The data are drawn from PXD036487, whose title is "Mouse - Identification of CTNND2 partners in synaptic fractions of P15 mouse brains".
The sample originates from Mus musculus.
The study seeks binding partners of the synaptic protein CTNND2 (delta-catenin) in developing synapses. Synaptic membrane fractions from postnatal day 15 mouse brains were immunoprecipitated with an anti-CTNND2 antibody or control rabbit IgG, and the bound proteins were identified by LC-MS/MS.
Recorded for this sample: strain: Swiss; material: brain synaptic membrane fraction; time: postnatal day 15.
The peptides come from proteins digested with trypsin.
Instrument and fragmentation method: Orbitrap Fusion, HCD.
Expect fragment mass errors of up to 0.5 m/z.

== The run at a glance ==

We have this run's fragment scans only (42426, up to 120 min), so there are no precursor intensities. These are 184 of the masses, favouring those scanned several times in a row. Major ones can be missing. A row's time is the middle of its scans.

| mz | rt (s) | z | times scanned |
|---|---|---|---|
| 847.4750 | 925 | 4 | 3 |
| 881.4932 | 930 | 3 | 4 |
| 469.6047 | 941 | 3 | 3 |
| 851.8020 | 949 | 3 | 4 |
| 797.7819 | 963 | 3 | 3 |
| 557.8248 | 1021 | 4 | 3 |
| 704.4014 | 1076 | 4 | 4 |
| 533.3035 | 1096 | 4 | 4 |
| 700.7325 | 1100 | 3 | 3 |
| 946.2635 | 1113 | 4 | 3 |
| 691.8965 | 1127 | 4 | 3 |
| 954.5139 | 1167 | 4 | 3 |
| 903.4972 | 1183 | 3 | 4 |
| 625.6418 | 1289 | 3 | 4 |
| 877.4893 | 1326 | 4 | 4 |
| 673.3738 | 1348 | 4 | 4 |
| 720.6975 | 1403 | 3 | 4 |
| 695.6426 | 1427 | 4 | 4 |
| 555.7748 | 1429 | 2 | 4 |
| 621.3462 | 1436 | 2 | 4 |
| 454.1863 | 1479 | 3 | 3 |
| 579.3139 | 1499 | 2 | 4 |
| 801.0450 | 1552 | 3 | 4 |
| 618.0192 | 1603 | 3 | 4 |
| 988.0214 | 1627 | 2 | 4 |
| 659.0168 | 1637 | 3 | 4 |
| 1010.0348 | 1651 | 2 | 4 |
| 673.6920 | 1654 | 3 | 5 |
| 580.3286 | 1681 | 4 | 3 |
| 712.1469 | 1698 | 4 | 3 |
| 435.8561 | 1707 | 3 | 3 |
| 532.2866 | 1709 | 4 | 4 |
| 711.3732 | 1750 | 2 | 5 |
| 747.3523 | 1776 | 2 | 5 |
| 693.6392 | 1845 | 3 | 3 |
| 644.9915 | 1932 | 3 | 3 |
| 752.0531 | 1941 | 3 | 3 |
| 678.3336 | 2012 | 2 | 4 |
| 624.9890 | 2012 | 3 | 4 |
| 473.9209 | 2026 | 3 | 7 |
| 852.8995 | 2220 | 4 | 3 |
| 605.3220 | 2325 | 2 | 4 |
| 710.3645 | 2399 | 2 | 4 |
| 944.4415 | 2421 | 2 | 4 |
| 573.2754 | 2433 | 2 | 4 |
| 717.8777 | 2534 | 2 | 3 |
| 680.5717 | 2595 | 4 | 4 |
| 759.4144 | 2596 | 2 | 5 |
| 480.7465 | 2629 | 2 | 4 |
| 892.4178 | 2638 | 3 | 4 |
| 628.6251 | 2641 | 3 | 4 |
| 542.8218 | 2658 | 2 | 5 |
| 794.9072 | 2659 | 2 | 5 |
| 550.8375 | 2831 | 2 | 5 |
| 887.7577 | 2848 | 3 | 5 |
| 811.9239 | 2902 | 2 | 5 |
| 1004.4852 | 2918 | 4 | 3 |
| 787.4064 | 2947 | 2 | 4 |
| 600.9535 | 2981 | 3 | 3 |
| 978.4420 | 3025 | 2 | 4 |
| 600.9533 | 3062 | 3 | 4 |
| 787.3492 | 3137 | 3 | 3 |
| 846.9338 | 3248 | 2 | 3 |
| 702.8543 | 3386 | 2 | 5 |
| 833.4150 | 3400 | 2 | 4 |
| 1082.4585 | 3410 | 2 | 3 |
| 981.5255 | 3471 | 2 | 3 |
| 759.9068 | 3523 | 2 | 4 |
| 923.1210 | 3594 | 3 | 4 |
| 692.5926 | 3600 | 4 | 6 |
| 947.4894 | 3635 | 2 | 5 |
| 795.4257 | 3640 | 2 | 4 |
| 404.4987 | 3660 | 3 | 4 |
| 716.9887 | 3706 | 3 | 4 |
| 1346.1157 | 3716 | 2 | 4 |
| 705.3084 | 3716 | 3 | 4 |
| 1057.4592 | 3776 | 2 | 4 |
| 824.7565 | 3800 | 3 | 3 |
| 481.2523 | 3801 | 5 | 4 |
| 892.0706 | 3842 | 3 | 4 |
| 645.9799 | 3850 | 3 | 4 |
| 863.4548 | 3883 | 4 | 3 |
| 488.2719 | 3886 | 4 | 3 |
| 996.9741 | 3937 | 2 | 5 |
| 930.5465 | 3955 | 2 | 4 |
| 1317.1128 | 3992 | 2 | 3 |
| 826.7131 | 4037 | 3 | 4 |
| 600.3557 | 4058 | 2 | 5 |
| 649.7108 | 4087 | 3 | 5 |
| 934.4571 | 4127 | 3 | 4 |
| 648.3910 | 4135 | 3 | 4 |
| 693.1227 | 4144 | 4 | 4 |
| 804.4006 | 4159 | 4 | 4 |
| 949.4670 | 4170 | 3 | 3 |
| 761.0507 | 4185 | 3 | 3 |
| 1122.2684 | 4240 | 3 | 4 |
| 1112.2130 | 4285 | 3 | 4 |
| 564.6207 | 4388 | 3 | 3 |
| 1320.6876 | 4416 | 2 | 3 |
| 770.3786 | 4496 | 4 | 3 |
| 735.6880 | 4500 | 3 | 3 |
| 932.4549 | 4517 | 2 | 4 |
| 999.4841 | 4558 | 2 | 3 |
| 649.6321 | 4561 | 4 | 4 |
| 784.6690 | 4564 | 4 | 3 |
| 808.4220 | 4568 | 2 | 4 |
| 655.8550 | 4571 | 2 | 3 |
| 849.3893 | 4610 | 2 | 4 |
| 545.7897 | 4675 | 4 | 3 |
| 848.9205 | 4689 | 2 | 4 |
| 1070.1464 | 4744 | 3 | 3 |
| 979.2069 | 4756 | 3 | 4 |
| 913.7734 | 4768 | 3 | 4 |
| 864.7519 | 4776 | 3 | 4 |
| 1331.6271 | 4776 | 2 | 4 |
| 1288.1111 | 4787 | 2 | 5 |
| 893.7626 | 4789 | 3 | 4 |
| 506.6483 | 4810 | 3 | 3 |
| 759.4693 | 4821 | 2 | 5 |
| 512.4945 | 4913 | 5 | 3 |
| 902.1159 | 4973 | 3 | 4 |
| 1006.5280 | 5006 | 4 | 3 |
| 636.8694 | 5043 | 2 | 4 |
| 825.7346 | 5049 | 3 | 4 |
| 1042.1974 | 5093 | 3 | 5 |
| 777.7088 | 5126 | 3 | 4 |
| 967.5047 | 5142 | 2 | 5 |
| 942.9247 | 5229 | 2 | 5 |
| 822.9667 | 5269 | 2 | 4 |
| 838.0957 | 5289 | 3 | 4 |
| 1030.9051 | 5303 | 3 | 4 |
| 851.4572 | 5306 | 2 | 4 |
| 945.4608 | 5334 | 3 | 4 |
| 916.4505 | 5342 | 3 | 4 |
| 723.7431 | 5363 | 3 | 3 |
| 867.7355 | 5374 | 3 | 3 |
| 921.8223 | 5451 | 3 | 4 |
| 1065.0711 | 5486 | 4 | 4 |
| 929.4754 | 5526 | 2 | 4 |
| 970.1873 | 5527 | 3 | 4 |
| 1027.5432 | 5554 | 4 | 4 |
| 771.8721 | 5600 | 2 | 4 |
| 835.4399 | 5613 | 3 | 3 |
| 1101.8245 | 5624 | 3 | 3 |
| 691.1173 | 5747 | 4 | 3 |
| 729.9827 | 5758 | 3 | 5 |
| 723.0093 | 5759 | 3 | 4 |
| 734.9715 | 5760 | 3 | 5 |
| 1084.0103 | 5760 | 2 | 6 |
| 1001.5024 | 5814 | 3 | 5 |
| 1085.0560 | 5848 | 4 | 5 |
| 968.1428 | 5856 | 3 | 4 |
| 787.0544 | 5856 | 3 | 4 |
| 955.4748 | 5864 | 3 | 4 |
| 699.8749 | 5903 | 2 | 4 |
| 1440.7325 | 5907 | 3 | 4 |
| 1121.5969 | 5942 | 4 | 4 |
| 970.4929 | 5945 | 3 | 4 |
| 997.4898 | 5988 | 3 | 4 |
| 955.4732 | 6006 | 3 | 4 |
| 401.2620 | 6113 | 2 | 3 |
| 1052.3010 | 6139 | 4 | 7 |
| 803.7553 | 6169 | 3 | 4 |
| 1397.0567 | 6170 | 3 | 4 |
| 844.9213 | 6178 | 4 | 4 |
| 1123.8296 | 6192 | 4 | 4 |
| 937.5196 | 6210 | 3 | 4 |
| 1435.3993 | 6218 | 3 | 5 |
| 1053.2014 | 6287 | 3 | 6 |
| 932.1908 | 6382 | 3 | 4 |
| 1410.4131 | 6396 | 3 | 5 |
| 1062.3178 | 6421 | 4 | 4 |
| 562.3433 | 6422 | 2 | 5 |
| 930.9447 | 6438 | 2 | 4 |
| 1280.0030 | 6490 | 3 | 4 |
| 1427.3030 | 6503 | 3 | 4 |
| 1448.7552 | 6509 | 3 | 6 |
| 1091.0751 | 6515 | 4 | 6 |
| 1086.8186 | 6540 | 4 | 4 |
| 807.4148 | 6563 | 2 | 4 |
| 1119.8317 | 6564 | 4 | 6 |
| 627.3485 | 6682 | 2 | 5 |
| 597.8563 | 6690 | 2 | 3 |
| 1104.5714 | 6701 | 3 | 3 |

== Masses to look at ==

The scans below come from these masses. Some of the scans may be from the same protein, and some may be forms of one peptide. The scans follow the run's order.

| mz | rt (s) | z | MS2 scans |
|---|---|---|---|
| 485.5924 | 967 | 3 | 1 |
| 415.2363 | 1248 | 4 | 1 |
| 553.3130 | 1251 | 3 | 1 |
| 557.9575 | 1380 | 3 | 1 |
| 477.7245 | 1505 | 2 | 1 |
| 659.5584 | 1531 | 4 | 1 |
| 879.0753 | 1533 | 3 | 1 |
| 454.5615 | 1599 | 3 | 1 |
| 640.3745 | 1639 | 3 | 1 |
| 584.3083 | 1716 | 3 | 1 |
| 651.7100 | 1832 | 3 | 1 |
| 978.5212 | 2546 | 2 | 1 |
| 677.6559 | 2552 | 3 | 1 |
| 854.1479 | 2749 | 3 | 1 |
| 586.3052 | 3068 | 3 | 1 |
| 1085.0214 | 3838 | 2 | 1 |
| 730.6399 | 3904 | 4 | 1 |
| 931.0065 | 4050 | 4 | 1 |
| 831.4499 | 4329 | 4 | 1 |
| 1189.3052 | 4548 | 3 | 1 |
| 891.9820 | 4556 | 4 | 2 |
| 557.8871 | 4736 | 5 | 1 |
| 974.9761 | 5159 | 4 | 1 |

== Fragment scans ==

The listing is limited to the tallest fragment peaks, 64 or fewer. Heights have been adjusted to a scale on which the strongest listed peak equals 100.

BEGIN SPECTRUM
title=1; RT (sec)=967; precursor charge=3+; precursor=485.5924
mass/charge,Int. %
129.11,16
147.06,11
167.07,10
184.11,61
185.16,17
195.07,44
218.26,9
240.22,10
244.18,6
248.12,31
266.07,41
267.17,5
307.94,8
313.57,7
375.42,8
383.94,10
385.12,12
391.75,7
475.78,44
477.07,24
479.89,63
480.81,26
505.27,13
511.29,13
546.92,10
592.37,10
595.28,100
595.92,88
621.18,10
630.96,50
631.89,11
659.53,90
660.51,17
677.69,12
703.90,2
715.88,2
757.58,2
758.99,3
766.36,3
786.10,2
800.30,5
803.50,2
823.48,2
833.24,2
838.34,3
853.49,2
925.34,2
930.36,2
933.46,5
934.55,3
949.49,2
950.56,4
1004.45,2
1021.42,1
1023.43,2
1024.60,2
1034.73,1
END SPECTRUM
Peak annotations: 766.36 is y7 | 383.94 is y7 2+ | 853.49 is y8 +S | 950.56 is y9 +P | 475.78 is y9 2+ | 1021.42 is y10 +A | 511.29 is y10 2+ | 546.92 is y11 2+ +A | 595.28 is y12 2+ +P | 630.96 is y13 2+ +A | 659.53 is y14 2+ +G | 195.07 is b2 +HG | 266.07 is b3 +A | 505.27 is b6 +PAA | 244.18 is y2-H2O | 933.46 is y9-NH3 | 1004.45 is y10-NH3 | 248.12 is b3-H2O | 167.07 is a2 | 479.89 is prec-H2O 3+ | 934.55 is y9-NH3 iso1
Match: HGAPAAPSPPPRGSR 0.99
Protein: TBC1 domain family member 10B (Tbc1d10b, Q8BHL3)

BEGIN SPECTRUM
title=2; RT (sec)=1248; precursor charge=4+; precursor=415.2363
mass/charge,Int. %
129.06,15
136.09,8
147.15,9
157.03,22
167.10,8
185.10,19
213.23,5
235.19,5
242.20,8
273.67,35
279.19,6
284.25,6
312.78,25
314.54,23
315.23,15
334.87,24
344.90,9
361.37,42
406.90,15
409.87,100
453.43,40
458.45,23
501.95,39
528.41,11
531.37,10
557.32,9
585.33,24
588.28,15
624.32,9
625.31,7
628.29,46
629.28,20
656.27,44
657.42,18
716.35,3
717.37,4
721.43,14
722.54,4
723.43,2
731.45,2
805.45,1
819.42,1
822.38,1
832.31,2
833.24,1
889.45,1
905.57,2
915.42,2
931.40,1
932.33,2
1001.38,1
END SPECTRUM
Peak annotations: 624.32 is y5 | 312.78 is y5 2+ | 721.43 is y6 +P | 361.37 is y6 2+ | 409.87 is y7 2+ +P | 905.57 is y8 +S | 501.95 is y9 2+ +P | 334.87 is y9 3+ | 585.33 is b7 | 656.27 is b8 +A | 157.03 is y1-H2O | 453.43 is y8 2+ or y14 3+ | 528.41 is b6 or y10-H2O 2+ | 657.42 is b8 iso1 | 722.54 is y6 iso1
Match: GSRAVGGAPSPPPPVRR 0.90
Protein: TBC1 domain family member 10B (Tbc1d10b, Q8BHL3)

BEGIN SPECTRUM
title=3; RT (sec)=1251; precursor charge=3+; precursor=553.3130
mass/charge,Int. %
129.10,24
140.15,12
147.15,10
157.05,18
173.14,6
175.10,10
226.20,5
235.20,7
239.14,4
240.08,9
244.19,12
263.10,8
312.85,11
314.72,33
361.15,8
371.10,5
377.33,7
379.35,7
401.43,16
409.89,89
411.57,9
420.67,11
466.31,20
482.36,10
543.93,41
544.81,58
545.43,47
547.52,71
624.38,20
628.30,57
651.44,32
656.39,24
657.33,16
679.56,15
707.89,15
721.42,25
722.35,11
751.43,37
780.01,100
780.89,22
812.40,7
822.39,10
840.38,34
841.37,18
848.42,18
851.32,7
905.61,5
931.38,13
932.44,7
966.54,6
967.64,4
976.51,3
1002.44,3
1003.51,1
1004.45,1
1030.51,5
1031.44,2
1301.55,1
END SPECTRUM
Same neutral mass as scan 2, in a different charge state and at about the same time. Shared peaks include scan 2's b8, y5, y5 2+, y6, y6 2+, y7 2+ and y8.
Peak annotations: 175.10 is y1 +R | 624.38 is y5 | 312.85 is y5 2+ | 721.42 is y6 +P | 361.15 is y6 2+ | 409.89 is y7 2+ +P | 905.61 is y8 +S | 1002.44 is y9 +P | 679.56 is y14 2+ | 656.39 is b8 | 377.33 is b9 2+ +P | 840.38 is b10 +S | 420.67 is b10 2+ | 157.05 is y1-H2O | 822.39 is b10-H2O | 547.52 is prec-H2O 3+ | 722.35 is y6 iso1 | 841.37 is b10 iso1 | 1003.51 is y9 iso1
Match: GSRAVGGAPSPPPPVRR 0.90
Protein: TBC1 domain family member 10B (Tbc1d10b, Q8BHL3)

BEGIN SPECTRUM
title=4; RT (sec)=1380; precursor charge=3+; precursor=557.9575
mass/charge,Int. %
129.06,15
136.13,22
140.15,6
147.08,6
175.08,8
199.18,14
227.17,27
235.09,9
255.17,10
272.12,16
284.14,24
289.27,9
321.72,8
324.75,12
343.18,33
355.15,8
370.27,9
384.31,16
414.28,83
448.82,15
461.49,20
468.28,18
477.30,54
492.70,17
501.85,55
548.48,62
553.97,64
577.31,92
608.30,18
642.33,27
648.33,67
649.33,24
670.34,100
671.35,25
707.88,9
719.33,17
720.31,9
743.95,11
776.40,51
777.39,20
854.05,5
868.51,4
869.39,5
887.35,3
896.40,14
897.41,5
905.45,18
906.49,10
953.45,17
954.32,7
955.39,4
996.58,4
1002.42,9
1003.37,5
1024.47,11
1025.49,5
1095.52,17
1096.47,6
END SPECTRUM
Peak annotations: 175.08 is y1 +R | 272.12 is y2 +P | 343.18 is y3 +A | 414.28 is y4 +A | 577.31 is y5 +Y | 289.27 is y5 2+ | 648.33 is y6 +A | 324.75 is y6 2+ | 719.33 is y7 +A | 776.40 is y8 +G | 905.45 is y9 +E | 1002.42 is y10 +P | 501.85 is y10 2+ | 670.34 is b7 | 384.31 is b8 2+ +P | 896.40 is b9 +E | 448.82 is b9 2+ | 953.45 is b10 +G | 477.30 is b10 2+ | 1024.47 is b11 +A | 1095.52 is b12 +A | 548.48 is b12 2+ | 255.17 is y2-NH3 | 887.35 is y9-H2O | 492.70 is y10-H2O 2+ | 468.28 is b10-H2O 2+ | 370.27 is a3 | 642.33 is a7 | 136.13 is Y immonium | 649.33 is y6 iso1 | 671.35 is b7 iso1 | 720.31 is y7 iso1 | 777.39 is y8 iso1 | 897.41 is b9 iso1 | 906.49 is y9 iso1 | 954.32 is b10 iso1 | 1003.37 is y10 iso1 | 1025.49 is b11 iso1 | 1096.47 is b12 iso1
Match: LQRGGSAPEGAAYAAPR 0.99
Protein: Catenin delta-2 (Ctnnd2, O35927)

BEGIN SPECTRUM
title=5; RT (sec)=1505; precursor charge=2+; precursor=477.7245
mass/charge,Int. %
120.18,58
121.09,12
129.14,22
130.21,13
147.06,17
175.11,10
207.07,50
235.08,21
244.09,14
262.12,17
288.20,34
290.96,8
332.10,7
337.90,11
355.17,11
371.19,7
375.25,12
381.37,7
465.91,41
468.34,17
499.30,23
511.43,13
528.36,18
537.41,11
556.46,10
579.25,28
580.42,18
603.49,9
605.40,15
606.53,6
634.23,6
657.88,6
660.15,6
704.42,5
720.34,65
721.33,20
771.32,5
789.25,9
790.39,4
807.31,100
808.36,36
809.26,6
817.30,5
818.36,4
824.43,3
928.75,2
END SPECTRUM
Peak annotations: 147.06 is y1 +K | 262.12 is y2 +D | 375.25 is y3 +L | 720.34 is y6 +SEE | 807.31 is y7 +S | 235.08 is b2 +FS | 129.14 is y1-H2O | 244.09 is y2-H2O | 207.07 is a2 | 721.33 is y6 iso1
Match: FSSEELDK 0.85
Protein: Alpha-2-macroglobulin receptor-associated protein (Lrpap1, P55302)

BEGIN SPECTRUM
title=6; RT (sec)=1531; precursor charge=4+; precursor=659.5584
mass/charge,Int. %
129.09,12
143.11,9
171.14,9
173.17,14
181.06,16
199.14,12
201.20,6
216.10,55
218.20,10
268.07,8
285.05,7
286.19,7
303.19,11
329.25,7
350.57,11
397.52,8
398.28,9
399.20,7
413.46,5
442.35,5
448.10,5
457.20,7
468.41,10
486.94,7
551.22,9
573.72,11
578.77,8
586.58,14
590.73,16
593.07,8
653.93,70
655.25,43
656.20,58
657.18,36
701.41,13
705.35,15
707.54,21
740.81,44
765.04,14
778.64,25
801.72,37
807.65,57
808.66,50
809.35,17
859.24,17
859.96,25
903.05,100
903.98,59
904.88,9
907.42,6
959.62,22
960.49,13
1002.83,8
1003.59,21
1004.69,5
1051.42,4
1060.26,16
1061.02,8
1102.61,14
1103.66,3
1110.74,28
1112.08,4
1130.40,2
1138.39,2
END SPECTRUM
Peak annotations: 218.20 is y2 +AK | 809.35 is y15 2+ | 903.05 is y17 2+ +ST | 959.62 is y18 2+ +L | 1002.83 is y19 2+ +S | 1060.26 is y20 2+ +N | 1110.74 is y21 2+ +T | 740.81 is y21 3+ | 778.64 is y22 3+ +L | 807.65 is y23 3+ +S | 216.10 is b2 +SQ | 303.19 is b3 +S | 705.35 is b14 2+ | 129.09 is y1-H2O | 201.20 is y2-NH3 | 329.25 is y3-H2O | 199.14 is b2-NH3 | 285.05 is b3-H2O | 286.19 is b3-NH3 | 398.28 is b4-H2O | 859.24 is y16 2+ or y8-NH3 | 655.25 is prec-H2O 4+
Match: SQSLTNSLSTSDTSHRGTPSEDEAK 0.99
Protein: Synapsin-3 (Syn3, Q8JZP2)

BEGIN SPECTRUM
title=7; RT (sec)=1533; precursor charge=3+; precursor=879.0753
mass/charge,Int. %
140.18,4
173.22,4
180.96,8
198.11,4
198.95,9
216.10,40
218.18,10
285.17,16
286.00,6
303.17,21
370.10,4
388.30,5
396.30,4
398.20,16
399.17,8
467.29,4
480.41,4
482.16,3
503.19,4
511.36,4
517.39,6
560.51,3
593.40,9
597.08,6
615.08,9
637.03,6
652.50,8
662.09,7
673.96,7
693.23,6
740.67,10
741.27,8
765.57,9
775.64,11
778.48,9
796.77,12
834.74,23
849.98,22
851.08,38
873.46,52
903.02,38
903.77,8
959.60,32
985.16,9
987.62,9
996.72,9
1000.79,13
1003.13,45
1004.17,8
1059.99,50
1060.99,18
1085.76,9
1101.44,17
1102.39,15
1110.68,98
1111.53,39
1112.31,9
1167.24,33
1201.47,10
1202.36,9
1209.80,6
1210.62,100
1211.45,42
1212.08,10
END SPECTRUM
Same neutral mass as scan 6, at another charge and at about the same time. Shared peaks include that scan's b3, y2, y17 2+, y18 2+, y19 2+, y20 2+, y21 2+ and y22 3+.
Peak annotations: 218.18 is y2 +AK | 467.29 is y9 2+ | 765.57 is y14 2+ | 903.02 is y17 2+ +STS | 959.60 is y18 2+ +L | 1003.13 is y19 2+ +S | 1059.99 is y20 2+ +N | 1110.68 is y21 2+ +T | 1167.24 is y22 2+ +L | 778.48 is y22 3+ | 1210.62 is y23 2+ +S | 216.10 is b2 +SQ | 303.17 is b3 +S | 517.39 is b5 +LT | 662.09 is b13 2+ | 1209.80 is b23 2+ | 198.11 is b2-H2O | 198.95 is b2-NH3 | 285.17 is b3-H2O | 398.20 is b4-H2O | 873.46 is prec-H2O 3+
Match: SQSLTNSLSTSDTSHRGTPSEDEAK 0.90
Protein: Synapsin-3 (Syn3, Q8JZP2)

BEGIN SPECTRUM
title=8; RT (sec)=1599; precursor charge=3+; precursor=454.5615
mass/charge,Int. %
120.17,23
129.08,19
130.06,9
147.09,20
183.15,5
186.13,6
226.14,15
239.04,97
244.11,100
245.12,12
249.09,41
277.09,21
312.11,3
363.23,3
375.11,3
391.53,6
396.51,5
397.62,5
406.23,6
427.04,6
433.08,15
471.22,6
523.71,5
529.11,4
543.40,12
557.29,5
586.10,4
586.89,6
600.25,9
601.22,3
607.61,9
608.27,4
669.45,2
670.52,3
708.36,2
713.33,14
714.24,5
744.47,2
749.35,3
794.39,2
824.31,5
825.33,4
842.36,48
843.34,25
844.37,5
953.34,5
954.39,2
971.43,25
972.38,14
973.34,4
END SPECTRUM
Peak annotations: 147.09 is y1 +K | 244.11 is y2 +P | 239.04 is y7 3+ | 543.40 is y10 2+ +ELE | 277.09 is b2 +FE | 406.23 is b3 +E | 129.08 is y1-H2O | 226.14 is y2-H2O | 249.09 is a2
Match: FEELERAAGDPK 0.99
Protein: TBC1 domain family member 10B (Tbc1d10b, Q8BHL3)

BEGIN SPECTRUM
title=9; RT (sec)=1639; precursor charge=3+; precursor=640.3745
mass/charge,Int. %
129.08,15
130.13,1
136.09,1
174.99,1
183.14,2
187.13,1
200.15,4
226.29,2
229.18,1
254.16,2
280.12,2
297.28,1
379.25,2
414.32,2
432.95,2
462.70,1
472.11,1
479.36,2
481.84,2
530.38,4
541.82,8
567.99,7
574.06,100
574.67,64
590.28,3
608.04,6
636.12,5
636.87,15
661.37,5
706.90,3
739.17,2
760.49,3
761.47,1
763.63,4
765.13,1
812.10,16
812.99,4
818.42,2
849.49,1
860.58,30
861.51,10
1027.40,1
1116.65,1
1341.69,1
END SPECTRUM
Peak annotations: 590.28 is y6 | 661.37 is y7 +A | 760.49 is y8 +V | 861.51 is y9 +T | 1116.65 is y12 +PGT | 706.90 is y15 2+ +APK | 763.63 is y16 2+ +L | 812.10 is y17 2+ +P | 541.82 is y17 3+ | 860.58 is y18 2+ +P | 574.06 is y18 3+ | 200.15 is b2 +AK | 280.12 is b3-NH3 | 761.47 is y8 iso1
Match: AKPPLAPKPGTTVASGVTAR 0.99
Protein: TBC1 domain family member 10B (Tbc1d10b, Q8BHL3)

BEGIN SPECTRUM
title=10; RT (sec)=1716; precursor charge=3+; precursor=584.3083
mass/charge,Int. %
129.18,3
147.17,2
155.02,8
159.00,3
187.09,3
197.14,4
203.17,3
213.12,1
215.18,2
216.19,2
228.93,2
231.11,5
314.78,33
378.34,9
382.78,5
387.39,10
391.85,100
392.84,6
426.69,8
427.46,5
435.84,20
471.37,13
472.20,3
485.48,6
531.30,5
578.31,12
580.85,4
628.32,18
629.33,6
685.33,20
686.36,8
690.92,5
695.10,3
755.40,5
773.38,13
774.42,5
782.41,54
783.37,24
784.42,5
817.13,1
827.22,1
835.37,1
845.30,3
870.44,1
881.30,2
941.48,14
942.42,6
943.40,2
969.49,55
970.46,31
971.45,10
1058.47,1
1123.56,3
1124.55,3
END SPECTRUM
Peak annotations: 187.09 is y3 2+ +PTR | 531.30 is y5 +GT | 628.32 is y6 +P | 314.78 is y6 2+ | 685.33 is y7 +G | 782.41 is y8 +P | 391.85 is y8 2+ | 231.11 is b2 +TE | 686.36 is b6 | 773.38 is b7 +S | 387.39 is b7 2+ | 870.44 is b8 +P | 435.84 is b8 2+ | 969.49 is b9 +V | 485.48 is b9 2+ | 1123.56 is b11 +PG | 382.78 is y8-H2O 2+ | 755.40 is b7-H2O | 378.34 is b7-H2O 2+ | 426.69 is b8-H2O 2+ | 203.17 is a2 | 941.48 is a9 | 578.31 is prec-H2O 3+ | 629.33 is y6 iso1 | 774.42 is b7 iso1 | 783.37 is y8 iso1 | 970.46 is b9 iso1
Match: TEEVRASPVPGPGTPTR 0.99
Protein: TBC1 domain family member 10B (Tbc1d10b, Q8BHL3)

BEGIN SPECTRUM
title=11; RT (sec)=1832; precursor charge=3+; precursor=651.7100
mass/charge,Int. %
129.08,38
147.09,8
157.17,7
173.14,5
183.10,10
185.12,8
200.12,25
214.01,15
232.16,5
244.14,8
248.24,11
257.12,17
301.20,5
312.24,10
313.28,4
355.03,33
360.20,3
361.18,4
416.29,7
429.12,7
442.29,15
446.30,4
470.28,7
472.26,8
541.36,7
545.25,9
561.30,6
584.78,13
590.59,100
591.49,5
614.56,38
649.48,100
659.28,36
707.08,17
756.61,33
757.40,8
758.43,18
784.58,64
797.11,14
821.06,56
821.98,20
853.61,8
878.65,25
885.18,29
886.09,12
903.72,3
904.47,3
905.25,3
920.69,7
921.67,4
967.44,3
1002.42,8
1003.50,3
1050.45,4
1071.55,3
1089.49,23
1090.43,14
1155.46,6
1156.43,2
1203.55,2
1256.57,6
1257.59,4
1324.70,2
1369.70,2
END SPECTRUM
Peak annotations: 147.09 is y1 +K | 248.24 is y2 +T | 361.18 is y3 +I | 649.48 is y12 2+ | 707.08 is y13 2+ +D | 756.61 is y14 2+ +V | 821.06 is y15 2+ +E | 885.18 is y16 2+ +K | 590.59 is y16 3+ | 920.69 is y17 2+ +A | 185.12 is b2 +IA | 541.36 is b5 +KEV | 797.11 is b15 2+ | 853.61 is b16 2+ +I | 129.08 is y1-H2O
Match: IAKEVDPQGQRTIGVITK 0.99
Protein: Dynamin-1 (Dnm1, P39053)

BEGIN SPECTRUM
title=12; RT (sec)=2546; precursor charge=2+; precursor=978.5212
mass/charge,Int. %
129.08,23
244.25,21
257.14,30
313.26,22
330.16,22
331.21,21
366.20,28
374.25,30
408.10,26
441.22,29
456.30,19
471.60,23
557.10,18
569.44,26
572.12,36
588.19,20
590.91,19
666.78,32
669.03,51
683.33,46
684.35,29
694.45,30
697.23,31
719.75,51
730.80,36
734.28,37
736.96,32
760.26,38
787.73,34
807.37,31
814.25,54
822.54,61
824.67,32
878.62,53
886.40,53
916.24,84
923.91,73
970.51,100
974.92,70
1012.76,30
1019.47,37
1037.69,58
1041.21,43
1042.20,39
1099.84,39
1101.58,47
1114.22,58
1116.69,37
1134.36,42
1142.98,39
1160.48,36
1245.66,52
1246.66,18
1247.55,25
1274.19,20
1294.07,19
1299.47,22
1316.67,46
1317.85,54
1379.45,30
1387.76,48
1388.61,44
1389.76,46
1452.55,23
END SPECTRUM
Peak annotations: 374.25 is y3 +RAK | 760.26 is y6 +QEE | 1019.47 is y8 +MQ | 1245.66 is y10 +LL | 1316.67 is y11 +A | 1387.76 is y12 +A | 822.54 is y14 2+ +QQ | 886.40 is y15 2+ +Q | 313.26 is b3 +LAQ | 441.22 is b4 +Q | 569.44 is b5 +Q | 129.08 is y1-H2O | 694.45 is y12 2+ or b7-NH3 | 1246.66 is y10 iso1 | 1388.61 is y12 iso1
Match: LAQQQAALLMQQEERAK 0.99
Protein: Splicing factor 3B subunit 2 (Sf3b2, Q3UJB0)

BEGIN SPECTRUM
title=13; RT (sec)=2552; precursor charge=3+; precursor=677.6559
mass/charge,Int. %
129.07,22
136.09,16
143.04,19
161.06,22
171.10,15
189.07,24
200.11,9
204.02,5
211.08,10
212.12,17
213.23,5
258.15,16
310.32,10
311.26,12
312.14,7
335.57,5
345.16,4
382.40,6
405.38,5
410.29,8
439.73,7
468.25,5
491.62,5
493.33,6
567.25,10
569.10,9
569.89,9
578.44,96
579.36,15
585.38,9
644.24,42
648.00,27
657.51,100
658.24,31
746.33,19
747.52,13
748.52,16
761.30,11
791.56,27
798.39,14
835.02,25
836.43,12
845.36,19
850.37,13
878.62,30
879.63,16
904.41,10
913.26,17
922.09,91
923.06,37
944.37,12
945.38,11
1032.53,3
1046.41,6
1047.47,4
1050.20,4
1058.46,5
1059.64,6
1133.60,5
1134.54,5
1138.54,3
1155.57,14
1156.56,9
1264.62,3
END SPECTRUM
Peak annotations: 798.39 is y7 | 1046.41 is y9 +TF | 1133.60 is y10 +S | 567.25 is y10 2+ | 1264.62 is y11 +M | 791.56 is y14 2+ +SET | 835.02 is y15 2+ +S | 878.62 is y16 2+ +S | 922.09 is y17 2+ +S | 189.07 is b2 +ST | 845.36 is b16 2+ | 171.10 is b2-H2O | 258.15 is b3-H2O | 345.16 is b4-H2O | 161.06 is a2 | 1047.47 is y9 iso1
Match: STSSSSETMSTFKPMVAPR 0.99
Protein: SLIT-ROBO Rho GTPase-activating protein 1 (Srgap1, Q91Z69)

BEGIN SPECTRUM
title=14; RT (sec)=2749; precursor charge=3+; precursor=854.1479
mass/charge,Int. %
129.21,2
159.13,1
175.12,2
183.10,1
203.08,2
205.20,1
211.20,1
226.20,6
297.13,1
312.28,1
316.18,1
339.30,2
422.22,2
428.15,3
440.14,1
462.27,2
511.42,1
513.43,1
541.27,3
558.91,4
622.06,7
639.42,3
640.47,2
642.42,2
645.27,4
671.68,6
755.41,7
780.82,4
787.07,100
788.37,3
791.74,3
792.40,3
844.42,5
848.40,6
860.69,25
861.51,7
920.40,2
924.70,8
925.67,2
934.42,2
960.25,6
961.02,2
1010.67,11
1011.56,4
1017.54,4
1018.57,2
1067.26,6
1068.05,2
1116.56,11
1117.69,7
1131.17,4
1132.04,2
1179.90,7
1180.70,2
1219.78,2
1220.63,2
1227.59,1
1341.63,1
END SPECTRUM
Peak annotations: 1116.56 is y12 | 558.91 is y12 2+ | 671.68 is y14 2+ +PK | 860.69 is y18 2+ | 924.70 is y19 2+ +K | 960.25 is y20 2+ +A | 1010.67 is y21 2+ +T | 1067.26 is y22 2+ +L | 1131.17 is y24 2+ +GA | 1179.90 is y25 2+ +P | 787.07 is y25 3+ | 428.15 is b5 | 541.27 is b6 +L | 844.42 is y9-NH3 | 920.40 is b10-H2O | 1017.54 is b11-H2O | 848.40 is prec-H2O 3+ | 1018.57 is b11-H2O iso1 | 1117.69 is y12 iso1
Match: MAPGALTAKPPLAPKPGTTVASGVTAR 0.90
Protein: TBC1 domain family member 10B (Tbc1d10b, Q8BHL3)

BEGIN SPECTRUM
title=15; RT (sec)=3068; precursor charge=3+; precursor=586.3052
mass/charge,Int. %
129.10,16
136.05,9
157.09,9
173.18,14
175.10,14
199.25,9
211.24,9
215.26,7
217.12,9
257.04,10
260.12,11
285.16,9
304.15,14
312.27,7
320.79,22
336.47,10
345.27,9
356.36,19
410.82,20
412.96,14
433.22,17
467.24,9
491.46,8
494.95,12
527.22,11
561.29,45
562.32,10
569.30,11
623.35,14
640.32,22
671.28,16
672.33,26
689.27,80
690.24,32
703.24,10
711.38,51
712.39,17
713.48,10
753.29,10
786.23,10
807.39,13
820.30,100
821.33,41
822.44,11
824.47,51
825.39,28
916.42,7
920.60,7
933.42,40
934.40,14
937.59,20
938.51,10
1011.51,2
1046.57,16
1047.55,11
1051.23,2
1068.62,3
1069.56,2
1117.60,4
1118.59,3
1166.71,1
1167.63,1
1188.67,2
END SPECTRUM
Against scan 12, the neutral mass is about 199.13 Da lighter. The peaks in common include that scan's b5. Shifted by that mass: scan 12's y3 to 175.10 (y1 here), y6 to 561.29 (y4 here), y8 to 820.30 (y6 here), y10 to 1046.57 (y8 here), y11 to 1117.60 (y9 here).
Peak annotations: 175.10 is y1 +R | 304.15 is y2 +E | 433.22 is y3 +E | 217.12 is y3 2+ | 561.29 is y4 +Q | 689.27 is y5 +Q | 345.27 is y5 2+ | 820.30 is y6 +M | 410.82 is y6 2+ | 933.42 is y7 +L | 467.24 is y7 2+ | 1046.57 is y8 +L | 1117.60 is y9 +A | 1188.67 is y10 +A | 569.30 is b5 | 640.32 is b6 +A | 320.79 is b6 2+ | 711.38 is b7 +A | 356.36 is b7 2+ | 824.47 is b8 +L | 412.96 is b8 2+ | 937.59 is b9 +L | 1068.62 is b10 +M | 671.28 is y5-H2O | 672.33 is y5-NH3 | 916.42 is y7-NH3 | 623.35 is b6-NH3 | 920.60 is b9-NH3 | 285.16 is a3 | 157.09 is a2 or y1-H2O | 562.32 is y4 iso1 | 690.24 is y5 iso1 | 712.39 is b7 iso1 | 821.33 is y6 iso1 | 825.39 is b8 iso1 | 934.40 is y7 iso1 | 938.51 is b9 iso1 | 1047.55 is y8 iso1 | 1069.56 is b10 iso1
Match: LAQQQAALLMQQEER 0.99
Protein: Splicing factor 3B subunit 2 (Sf3b2, Q3UJB0)

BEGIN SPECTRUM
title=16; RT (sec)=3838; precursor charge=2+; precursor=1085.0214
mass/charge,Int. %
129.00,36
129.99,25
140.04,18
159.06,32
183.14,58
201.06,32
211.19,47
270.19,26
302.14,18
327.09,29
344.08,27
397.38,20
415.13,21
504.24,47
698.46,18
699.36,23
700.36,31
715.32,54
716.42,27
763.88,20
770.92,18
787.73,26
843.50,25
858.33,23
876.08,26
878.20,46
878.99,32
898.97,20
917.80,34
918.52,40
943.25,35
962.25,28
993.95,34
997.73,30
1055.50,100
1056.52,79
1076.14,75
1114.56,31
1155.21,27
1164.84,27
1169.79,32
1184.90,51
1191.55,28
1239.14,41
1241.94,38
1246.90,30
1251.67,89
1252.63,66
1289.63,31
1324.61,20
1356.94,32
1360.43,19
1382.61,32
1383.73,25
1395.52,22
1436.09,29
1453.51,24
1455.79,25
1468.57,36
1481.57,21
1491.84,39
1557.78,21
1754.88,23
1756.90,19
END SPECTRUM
Peak annotations: 715.32 is y7 | 843.50 is y8 +Q | 1055.50 is y10 +PD | 1251.67 is y12 +PV | 1382.61 is y13 +M | 1754.88 is y17 | 878.20 is y17 2+ | 344.08 is b4 | 415.13 is b5 +A | 918.52 is b10 | 1114.56 is b12 +PV | 504.24 is y5-NH3 | 327.09 is b4-NH3 | 699.36 is b8-NH3 | 698.46 is b8-H2O or y7-NH3 | 1076.14 is prec-H2O 2+ | 1056.52 is y10 iso1 | 1252.63 is y12 iso1 | 1383.73 is y13 iso1
Match: QSGAAPFGAMPVPDQPPSASEK 0.90
Protein: Catenin delta-2 (Ctnnd2, O35927)

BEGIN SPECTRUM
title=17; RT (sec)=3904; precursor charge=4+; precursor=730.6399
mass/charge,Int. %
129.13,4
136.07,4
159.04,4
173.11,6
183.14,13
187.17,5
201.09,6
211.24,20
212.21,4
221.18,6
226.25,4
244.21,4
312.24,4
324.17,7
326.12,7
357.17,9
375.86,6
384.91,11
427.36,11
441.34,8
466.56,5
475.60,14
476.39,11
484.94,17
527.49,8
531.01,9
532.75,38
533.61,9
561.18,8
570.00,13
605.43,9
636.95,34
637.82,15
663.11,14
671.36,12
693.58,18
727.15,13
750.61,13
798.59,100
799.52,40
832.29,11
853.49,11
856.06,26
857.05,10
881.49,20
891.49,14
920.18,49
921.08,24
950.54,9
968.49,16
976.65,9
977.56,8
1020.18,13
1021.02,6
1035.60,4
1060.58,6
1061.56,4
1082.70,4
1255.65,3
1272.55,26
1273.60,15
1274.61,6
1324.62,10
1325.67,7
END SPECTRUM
Peak annotations: 1060.58 is y10 | 531.01 is y10 2+ | 1272.55 is y12 +PD | 636.95 is y12 2+ | 693.58 is y13 2+ +L | 798.59 is y15 2+ +PL | 532.75 is y15 3+ | 856.06 is y16 2+ +D | 891.49 is y17 2+ +A | 920.18 is y18 2+ +G | 976.65 is y19 2+ +L | 1020.18 is y20 2+ +S | 671.36 is b6 | 384.91 is b7 2+ +P | 881.49 is b8 +L | 441.34 is b8 2+ | 968.49 is b9 +S | 484.94 is b9 2+ | 570.00 is b11 2+ +LG | 605.43 is b12 2+ +A | 1324.62 is b13 +D | 663.11 is b13 2+ | 129.13 is y1-H2O | 427.36 is a4 | 853.49 is a8 | 950.54 is b9-H2O or b19-NH3 2+ | 1061.56 is y10 iso1 | 1273.60 is y12 iso1 | 1325.67 is b13 iso1
Match: LGRQESPLSLGADPLLPDGVQRPMASSK 0.90
Protein: Microtubule-associated serine/threonine-protein kinase 1 (Mast1, Q9R1L5)

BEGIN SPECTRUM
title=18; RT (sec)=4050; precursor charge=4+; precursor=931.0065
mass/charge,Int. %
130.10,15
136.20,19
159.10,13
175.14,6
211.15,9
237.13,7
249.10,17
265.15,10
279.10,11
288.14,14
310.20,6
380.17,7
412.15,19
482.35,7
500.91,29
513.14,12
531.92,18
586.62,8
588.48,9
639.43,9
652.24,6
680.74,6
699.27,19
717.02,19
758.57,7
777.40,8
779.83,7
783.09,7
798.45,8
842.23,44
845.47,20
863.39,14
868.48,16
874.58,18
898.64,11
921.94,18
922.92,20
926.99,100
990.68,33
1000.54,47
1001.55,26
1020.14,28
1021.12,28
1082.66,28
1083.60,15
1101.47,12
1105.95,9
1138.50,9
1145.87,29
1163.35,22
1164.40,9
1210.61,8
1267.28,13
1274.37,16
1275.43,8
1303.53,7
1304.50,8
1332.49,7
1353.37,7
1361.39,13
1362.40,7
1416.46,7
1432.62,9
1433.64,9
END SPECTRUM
Peak annotations: 175.14 is y1 +R | 288.14 is y2 +I | 1000.54 is y9 | 500.91 is y9 2+ | 1101.47 is y10 +T | 652.24 is y12 2+ +NS | 1020.14 is y20 2+ | 783.09 is y23 3+ +GLH | 639.43 is b7 | 482.35 is b11 2+ | 531.92 is b12 2+ +V | 588.48 is b13 2+ +I | 1432.62 is b16 +AEG | 717.02 is b16 2+ | 842.23 is b18 2+ +LH | 990.68 is b21 2+ +PSL | 1082.66 is b23 2+ +PS | 1210.61 is b26 2+ +PTG | 1267.28 is b27 2+ +N | 845.47 is b27 3+ | 1361.39 is b29 2+ +ST | 211.15 is b2-NH3 | 1001.55 is y9 iso1 | 1433.64 is b16 iso1
Match: RASAGPVPGAVVIAEGLHPSLPSPTGNSTPLGTSKEIR 0.90
Protein: TBC1 domain family member 10B (Tbc1d10b, Q8BHL3)

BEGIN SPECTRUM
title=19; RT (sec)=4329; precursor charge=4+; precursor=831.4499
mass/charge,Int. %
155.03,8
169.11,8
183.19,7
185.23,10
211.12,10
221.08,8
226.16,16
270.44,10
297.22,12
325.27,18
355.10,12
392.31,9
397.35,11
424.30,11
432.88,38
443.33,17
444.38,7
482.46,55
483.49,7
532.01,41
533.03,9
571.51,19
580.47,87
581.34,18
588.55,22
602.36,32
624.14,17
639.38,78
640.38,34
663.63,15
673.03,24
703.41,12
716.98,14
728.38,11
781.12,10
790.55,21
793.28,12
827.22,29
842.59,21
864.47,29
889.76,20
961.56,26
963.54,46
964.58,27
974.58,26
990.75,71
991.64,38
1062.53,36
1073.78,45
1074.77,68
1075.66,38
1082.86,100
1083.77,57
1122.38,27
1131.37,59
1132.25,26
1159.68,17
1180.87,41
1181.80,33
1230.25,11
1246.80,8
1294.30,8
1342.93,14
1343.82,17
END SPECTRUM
Compared with scan 18, this peptide measures about 398.23 Da lighter. Recurring here: scan 18's b7, b11 2+, b13 2+, b21 2+ and b23 2+. Shifted by that mass: scan 18's y9 to 602.36 (y6 here), y10 to 703.41 (y7 here).
Peak annotations: 392.31 is y4 | 602.36 is y6 +PL | 703.41 is y7 +T | 790.55 is y8 +S | 961.56 is y10 +GN | 1062.53 is y11 +T | 1159.68 is y12 +P | 580.47 is y12 2+ | 1343.82 is y14 +PS | 974.58 is y20 2+ | 1074.77 is y22 2+ +AE | 1180.87 is y24 2+ +VI | 1230.25 is y25 2+ +V | 1294.30 is y27 2+ +GA | 1342.93 is y28 2+ +P | 443.33 is b5 | 639.38 is b7 +PV | 397.35 is b9 2+ +PG | 864.47 is b10 +A | 432.88 is b10 2+ | 963.54 is b11 +V | 482.46 is b11 2+ | 588.55 is b13 2+ +VI | 1246.80 is b14 +A | 990.75 is b21 2+ | 1082.86 is b23 2+ +PS | 211.12 is b2-NH3 | 297.22 is b3-H2O | 532.01 is b12 2+ or y11 2+ | 624.14 is b14 2+ or y13 2+ | 716.98 is b16 2+ or y22 3+ | 1131.37 is b24 2+ or y23 2+ | 827.22 is prec-H2O 4+ | 444.38 is b5 iso1 | 640.38 is b7 iso1 | 964.58 is b11 iso1
Match: RASAGPVPGAVVIAEGLHPSLPSPTGNSTPLGTSK 0.99
Protein: TBC1 domain family member 10B (Tbc1d10b, Q8BHL3)

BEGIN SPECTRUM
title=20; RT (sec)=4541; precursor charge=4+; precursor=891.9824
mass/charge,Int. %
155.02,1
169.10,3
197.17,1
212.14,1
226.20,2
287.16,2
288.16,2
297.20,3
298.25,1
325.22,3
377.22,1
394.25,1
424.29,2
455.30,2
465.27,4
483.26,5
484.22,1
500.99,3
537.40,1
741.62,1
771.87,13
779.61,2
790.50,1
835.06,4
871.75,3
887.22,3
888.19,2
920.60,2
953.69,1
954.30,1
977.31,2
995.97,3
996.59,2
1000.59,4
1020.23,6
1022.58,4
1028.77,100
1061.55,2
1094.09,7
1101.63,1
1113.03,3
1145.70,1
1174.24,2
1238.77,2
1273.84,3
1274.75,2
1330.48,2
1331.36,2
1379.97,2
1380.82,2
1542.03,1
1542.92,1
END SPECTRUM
Compared with scan 18, the neutral mass is about 156.10 Da lighter. Recurring here: that scan's y9, y9 2+ and y20 2+. Shifted by that mass: that scan's b7 to 483.26 (b6 here).
Peak annotations: 1000.59 is y9 | 500.99 is y9 2+ | 871.75 is y17 2+ | 1020.23 is y20 2+ +PSL | 1273.84 is y25 2+ | 1330.48 is y26 2+ +I | 887.22 is y26 3+ | 1061.55 is y32 3+ | 287.16 is b4 | 483.26 is b6 +PV | 465.27 is b6-H2O | 455.30 is a6 | 484.22 is b6 iso1
Match: ASAGPVPGAVVIAEGLHPSLPSPTGNSTPLGTSKEIR 0.90
Protein: TBC1 domain family member 10B (Tbc1d10b, Q8BHL3)

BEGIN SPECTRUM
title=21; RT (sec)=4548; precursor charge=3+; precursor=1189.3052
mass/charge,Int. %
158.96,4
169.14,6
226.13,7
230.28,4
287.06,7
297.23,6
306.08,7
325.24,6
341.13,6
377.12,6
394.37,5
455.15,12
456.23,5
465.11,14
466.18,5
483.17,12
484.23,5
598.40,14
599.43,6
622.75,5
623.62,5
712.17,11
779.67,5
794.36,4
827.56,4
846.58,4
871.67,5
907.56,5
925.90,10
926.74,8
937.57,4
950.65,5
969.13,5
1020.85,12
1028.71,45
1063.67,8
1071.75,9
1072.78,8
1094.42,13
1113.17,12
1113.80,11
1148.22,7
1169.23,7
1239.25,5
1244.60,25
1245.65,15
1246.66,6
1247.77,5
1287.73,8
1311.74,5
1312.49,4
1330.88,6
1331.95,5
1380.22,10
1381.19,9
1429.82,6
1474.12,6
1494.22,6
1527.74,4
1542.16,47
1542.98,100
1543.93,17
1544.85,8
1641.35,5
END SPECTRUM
Peak annotations: 1020.85 is y20 2+ | 1330.88 is y26 2+ | 1429.82 is y28 2+ +VV | 1542.16 is y31 2+ +PGA | 1028.71 is y31 3+ | 1113.17 is y34 3+ +GPV | 158.96 is b2 +AS | 230.28 is b3 +A | 287.06 is b4 +G | 483.17 is b6 +PV | 465.11 is b6-H2O | 455.15 is a6 | 1094.42 is y33 3+ or b24-H2O 2+ | 466.18 is b6-H2O iso1 | 484.23 is b6 iso1
Match: ASAGPVPGAVVIAEGLHPSLPSPTGN(deam)STPLGTSKEIR 0.20; else ASAGPVPGAVVIAEGLHPSLPSPTGNSTPLGTSKEIR with an M+1 precursor 0.05
Protein: TBC1 domain family member 10B (Tbc1d10b, Q8BHL3), if the peptide is right

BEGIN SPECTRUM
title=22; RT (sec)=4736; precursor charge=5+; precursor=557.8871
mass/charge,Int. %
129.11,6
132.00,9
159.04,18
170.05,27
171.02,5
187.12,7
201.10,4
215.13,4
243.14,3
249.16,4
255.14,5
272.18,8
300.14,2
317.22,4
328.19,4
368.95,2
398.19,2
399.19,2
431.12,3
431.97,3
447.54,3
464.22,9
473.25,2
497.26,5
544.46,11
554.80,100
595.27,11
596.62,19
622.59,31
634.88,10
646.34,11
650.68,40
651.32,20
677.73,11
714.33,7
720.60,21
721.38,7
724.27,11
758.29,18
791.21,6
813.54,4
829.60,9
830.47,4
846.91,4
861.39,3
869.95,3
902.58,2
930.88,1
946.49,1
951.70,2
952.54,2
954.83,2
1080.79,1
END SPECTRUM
Peak annotations: 317.22 is y3 +AAR | 464.22 is y4 +F | 595.27 is y5 +M | 724.27 is y6 +E | 861.39 is y7 +H | 431.12 is y7 2+ | 596.62 is y14 3+ | 634.88 is y15 3+ +D | 677.73 is y16 3+ +K | 720.60 is y17 3+ +E | 791.21 is y19 3+ +VI | 829.60 is y20 3+ +D | 272.18 is a2 | 758.29 is y18 3+ or b12-H2O 2+
Match: WLDVIEKDLHRQFPFHEMFAAR 0.99
Protein: TBC1 domain family member 10B (Tbc1d10b, Q8BHL3)

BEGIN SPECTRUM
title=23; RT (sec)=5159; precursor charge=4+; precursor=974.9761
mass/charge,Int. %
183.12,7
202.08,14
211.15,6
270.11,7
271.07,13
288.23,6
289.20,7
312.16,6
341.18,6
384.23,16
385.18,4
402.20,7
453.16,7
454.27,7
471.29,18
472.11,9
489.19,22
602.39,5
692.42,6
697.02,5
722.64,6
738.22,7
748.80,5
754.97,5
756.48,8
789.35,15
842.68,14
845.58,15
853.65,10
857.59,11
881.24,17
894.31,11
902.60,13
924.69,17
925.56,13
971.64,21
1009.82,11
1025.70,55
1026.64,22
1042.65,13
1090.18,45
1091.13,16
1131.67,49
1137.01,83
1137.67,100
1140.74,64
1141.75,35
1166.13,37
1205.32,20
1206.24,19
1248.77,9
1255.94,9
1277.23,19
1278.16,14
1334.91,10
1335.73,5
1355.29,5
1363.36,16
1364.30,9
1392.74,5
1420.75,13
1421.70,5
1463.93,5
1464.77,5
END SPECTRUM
Peak annotations: 692.42 is y5 | 1392.74 is y11 | 697.02 is y11 2+ | 845.58 is y14 2+ +ILA | 881.24 is y15 2+ +A | 1090.18 is y19 2+ | 1140.74 is y20 2+ +T | 1205.32 is y21 2+ +E | 1248.77 is y22 2+ +S | 1277.23 is y23 2+ +G | 1334.91 is y24 2+ +D | 1363.36 is y25 2+ +G | 1009.82 is y28 3+ +TSN | 1137.01 is y32 3+ | 1166.13 is y33 3+ +S | 202.08 is b2 +NS | 289.20 is b3 +S | 402.20 is b4 +L | 489.19 is b5 +S | 756.48 is b8 +PGL | 971.64 is b10 +NT | 1131.67 is y20-H2O 2+ | 271.07 is b3-H2O | 384.23 is b4-H2O | 471.29 is b5-H2O | 738.22 is b8-H2O | 924.69 is b19 2+ or y16 2+ | 1025.70 is y18 2+ or b21 2+
Match: NSSLSPGLNTSNGDGSETETTSAILASVKEQELQFER 0.99
Protein: Catenin delta-2 (Ctnnd2, O35927)

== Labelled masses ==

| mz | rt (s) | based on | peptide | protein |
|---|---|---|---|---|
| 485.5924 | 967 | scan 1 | HGAPAAPSPPPRGSR | Tbc1d10b |
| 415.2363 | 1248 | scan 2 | GSRAVGGAPSPPPPVRR | Tbc1d10b |
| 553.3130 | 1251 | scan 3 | GSRAVGGAPSPPPPVRR | Tbc1d10b |
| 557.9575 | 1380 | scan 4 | LQRGGSAPEGAAYAAPR | Ctnnd2 |
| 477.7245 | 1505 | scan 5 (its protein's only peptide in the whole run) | FSSEELDK | Lrpap1 (rests on one peptide) |
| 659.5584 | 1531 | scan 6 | SQSLTNSLSTSDTSHRGTPSEDEAK | Syn3 |
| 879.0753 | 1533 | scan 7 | SQSLTNSLSTSDTSHRGTPSEDEAK | Syn3 |
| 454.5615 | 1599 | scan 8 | FEELERAAGDPK | Tbc1d10b |
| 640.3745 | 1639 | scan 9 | AKPPLAPKPGTTVASGVTAR | Tbc1d10b |
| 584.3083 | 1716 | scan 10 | TEEVRASPVPGPGTPTR | Tbc1d10b |
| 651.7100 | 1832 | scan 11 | IAKEVDPQGQRTIGVITK | Dnm1 |
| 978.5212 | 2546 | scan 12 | LAQQQAALLMQQEERAK | Sf3b2 |
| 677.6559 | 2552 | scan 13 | STSSSSETMSTFKPMVAPR | Srgap1 |
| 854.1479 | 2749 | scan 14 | MAPGALTAKPPLAPKPGTTVASGVTAR | Tbc1d10b |
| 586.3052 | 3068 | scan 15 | LAQQQAALLMQQEER | Sf3b2 |
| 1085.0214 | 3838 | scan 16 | QSGAAPFGAMPVPDQPPSASEK | Ctnnd2 |
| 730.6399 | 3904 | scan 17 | LGRQESPLSLGADPLLPDGVQRPMASSK | Mast1 |
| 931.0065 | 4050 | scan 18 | RASAGPVPGAVVIAEGLHPSLPSPTGNSTPLGTSKEIR | Tbc1d10b |
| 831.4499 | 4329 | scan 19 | RASAGPVPGAVVIAEGLHPSLPSPTGNSTPLGTSK | Tbc1d10b |
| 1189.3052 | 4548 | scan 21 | ASAGPVPGAVVIAEGLHPSLPSPTGN(deam)STPLGTSKEIR (only a guess) | Tbc1d10b, if the peptide is right |
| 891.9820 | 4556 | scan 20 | ASAGPVPGAVVIAEGLHPSLPSPTGNSTPLGTSKEIR | Tbc1d10b |
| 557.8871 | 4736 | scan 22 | WLDVIEKDLHRQFPFHEMFAAR | Tbc1d10b |
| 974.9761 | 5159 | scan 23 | NSSLSPGLNTSNGDGSETETTSAILASVKEQELQFER | Ctnnd2 |

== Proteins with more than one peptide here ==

- Scans 1, 2, 3, 8, 9, 10, 14, 18, 19, 20 and 22: 10 peptides of TBC1 domain family member 10B (Tbc1d10b, Q8BHL3). These scans cover residues 15-29, 123-139, 144-170, 373-406 and 655-708 of its 798 residues. Scan 21 may belong here too.
- Scans 4, 16 and 23: 3 peptides of Catenin delta-2 (Ctnnd2, O35927). These scans cover residues 6-64 and 277-293 of its 1247 residues.
- Scans 12 and 15: 2 peptides of Splicing factor 3B subunit 2 (Sf3b2, Q3UJB0). These scans cover residues 149-165 of its 878 residues.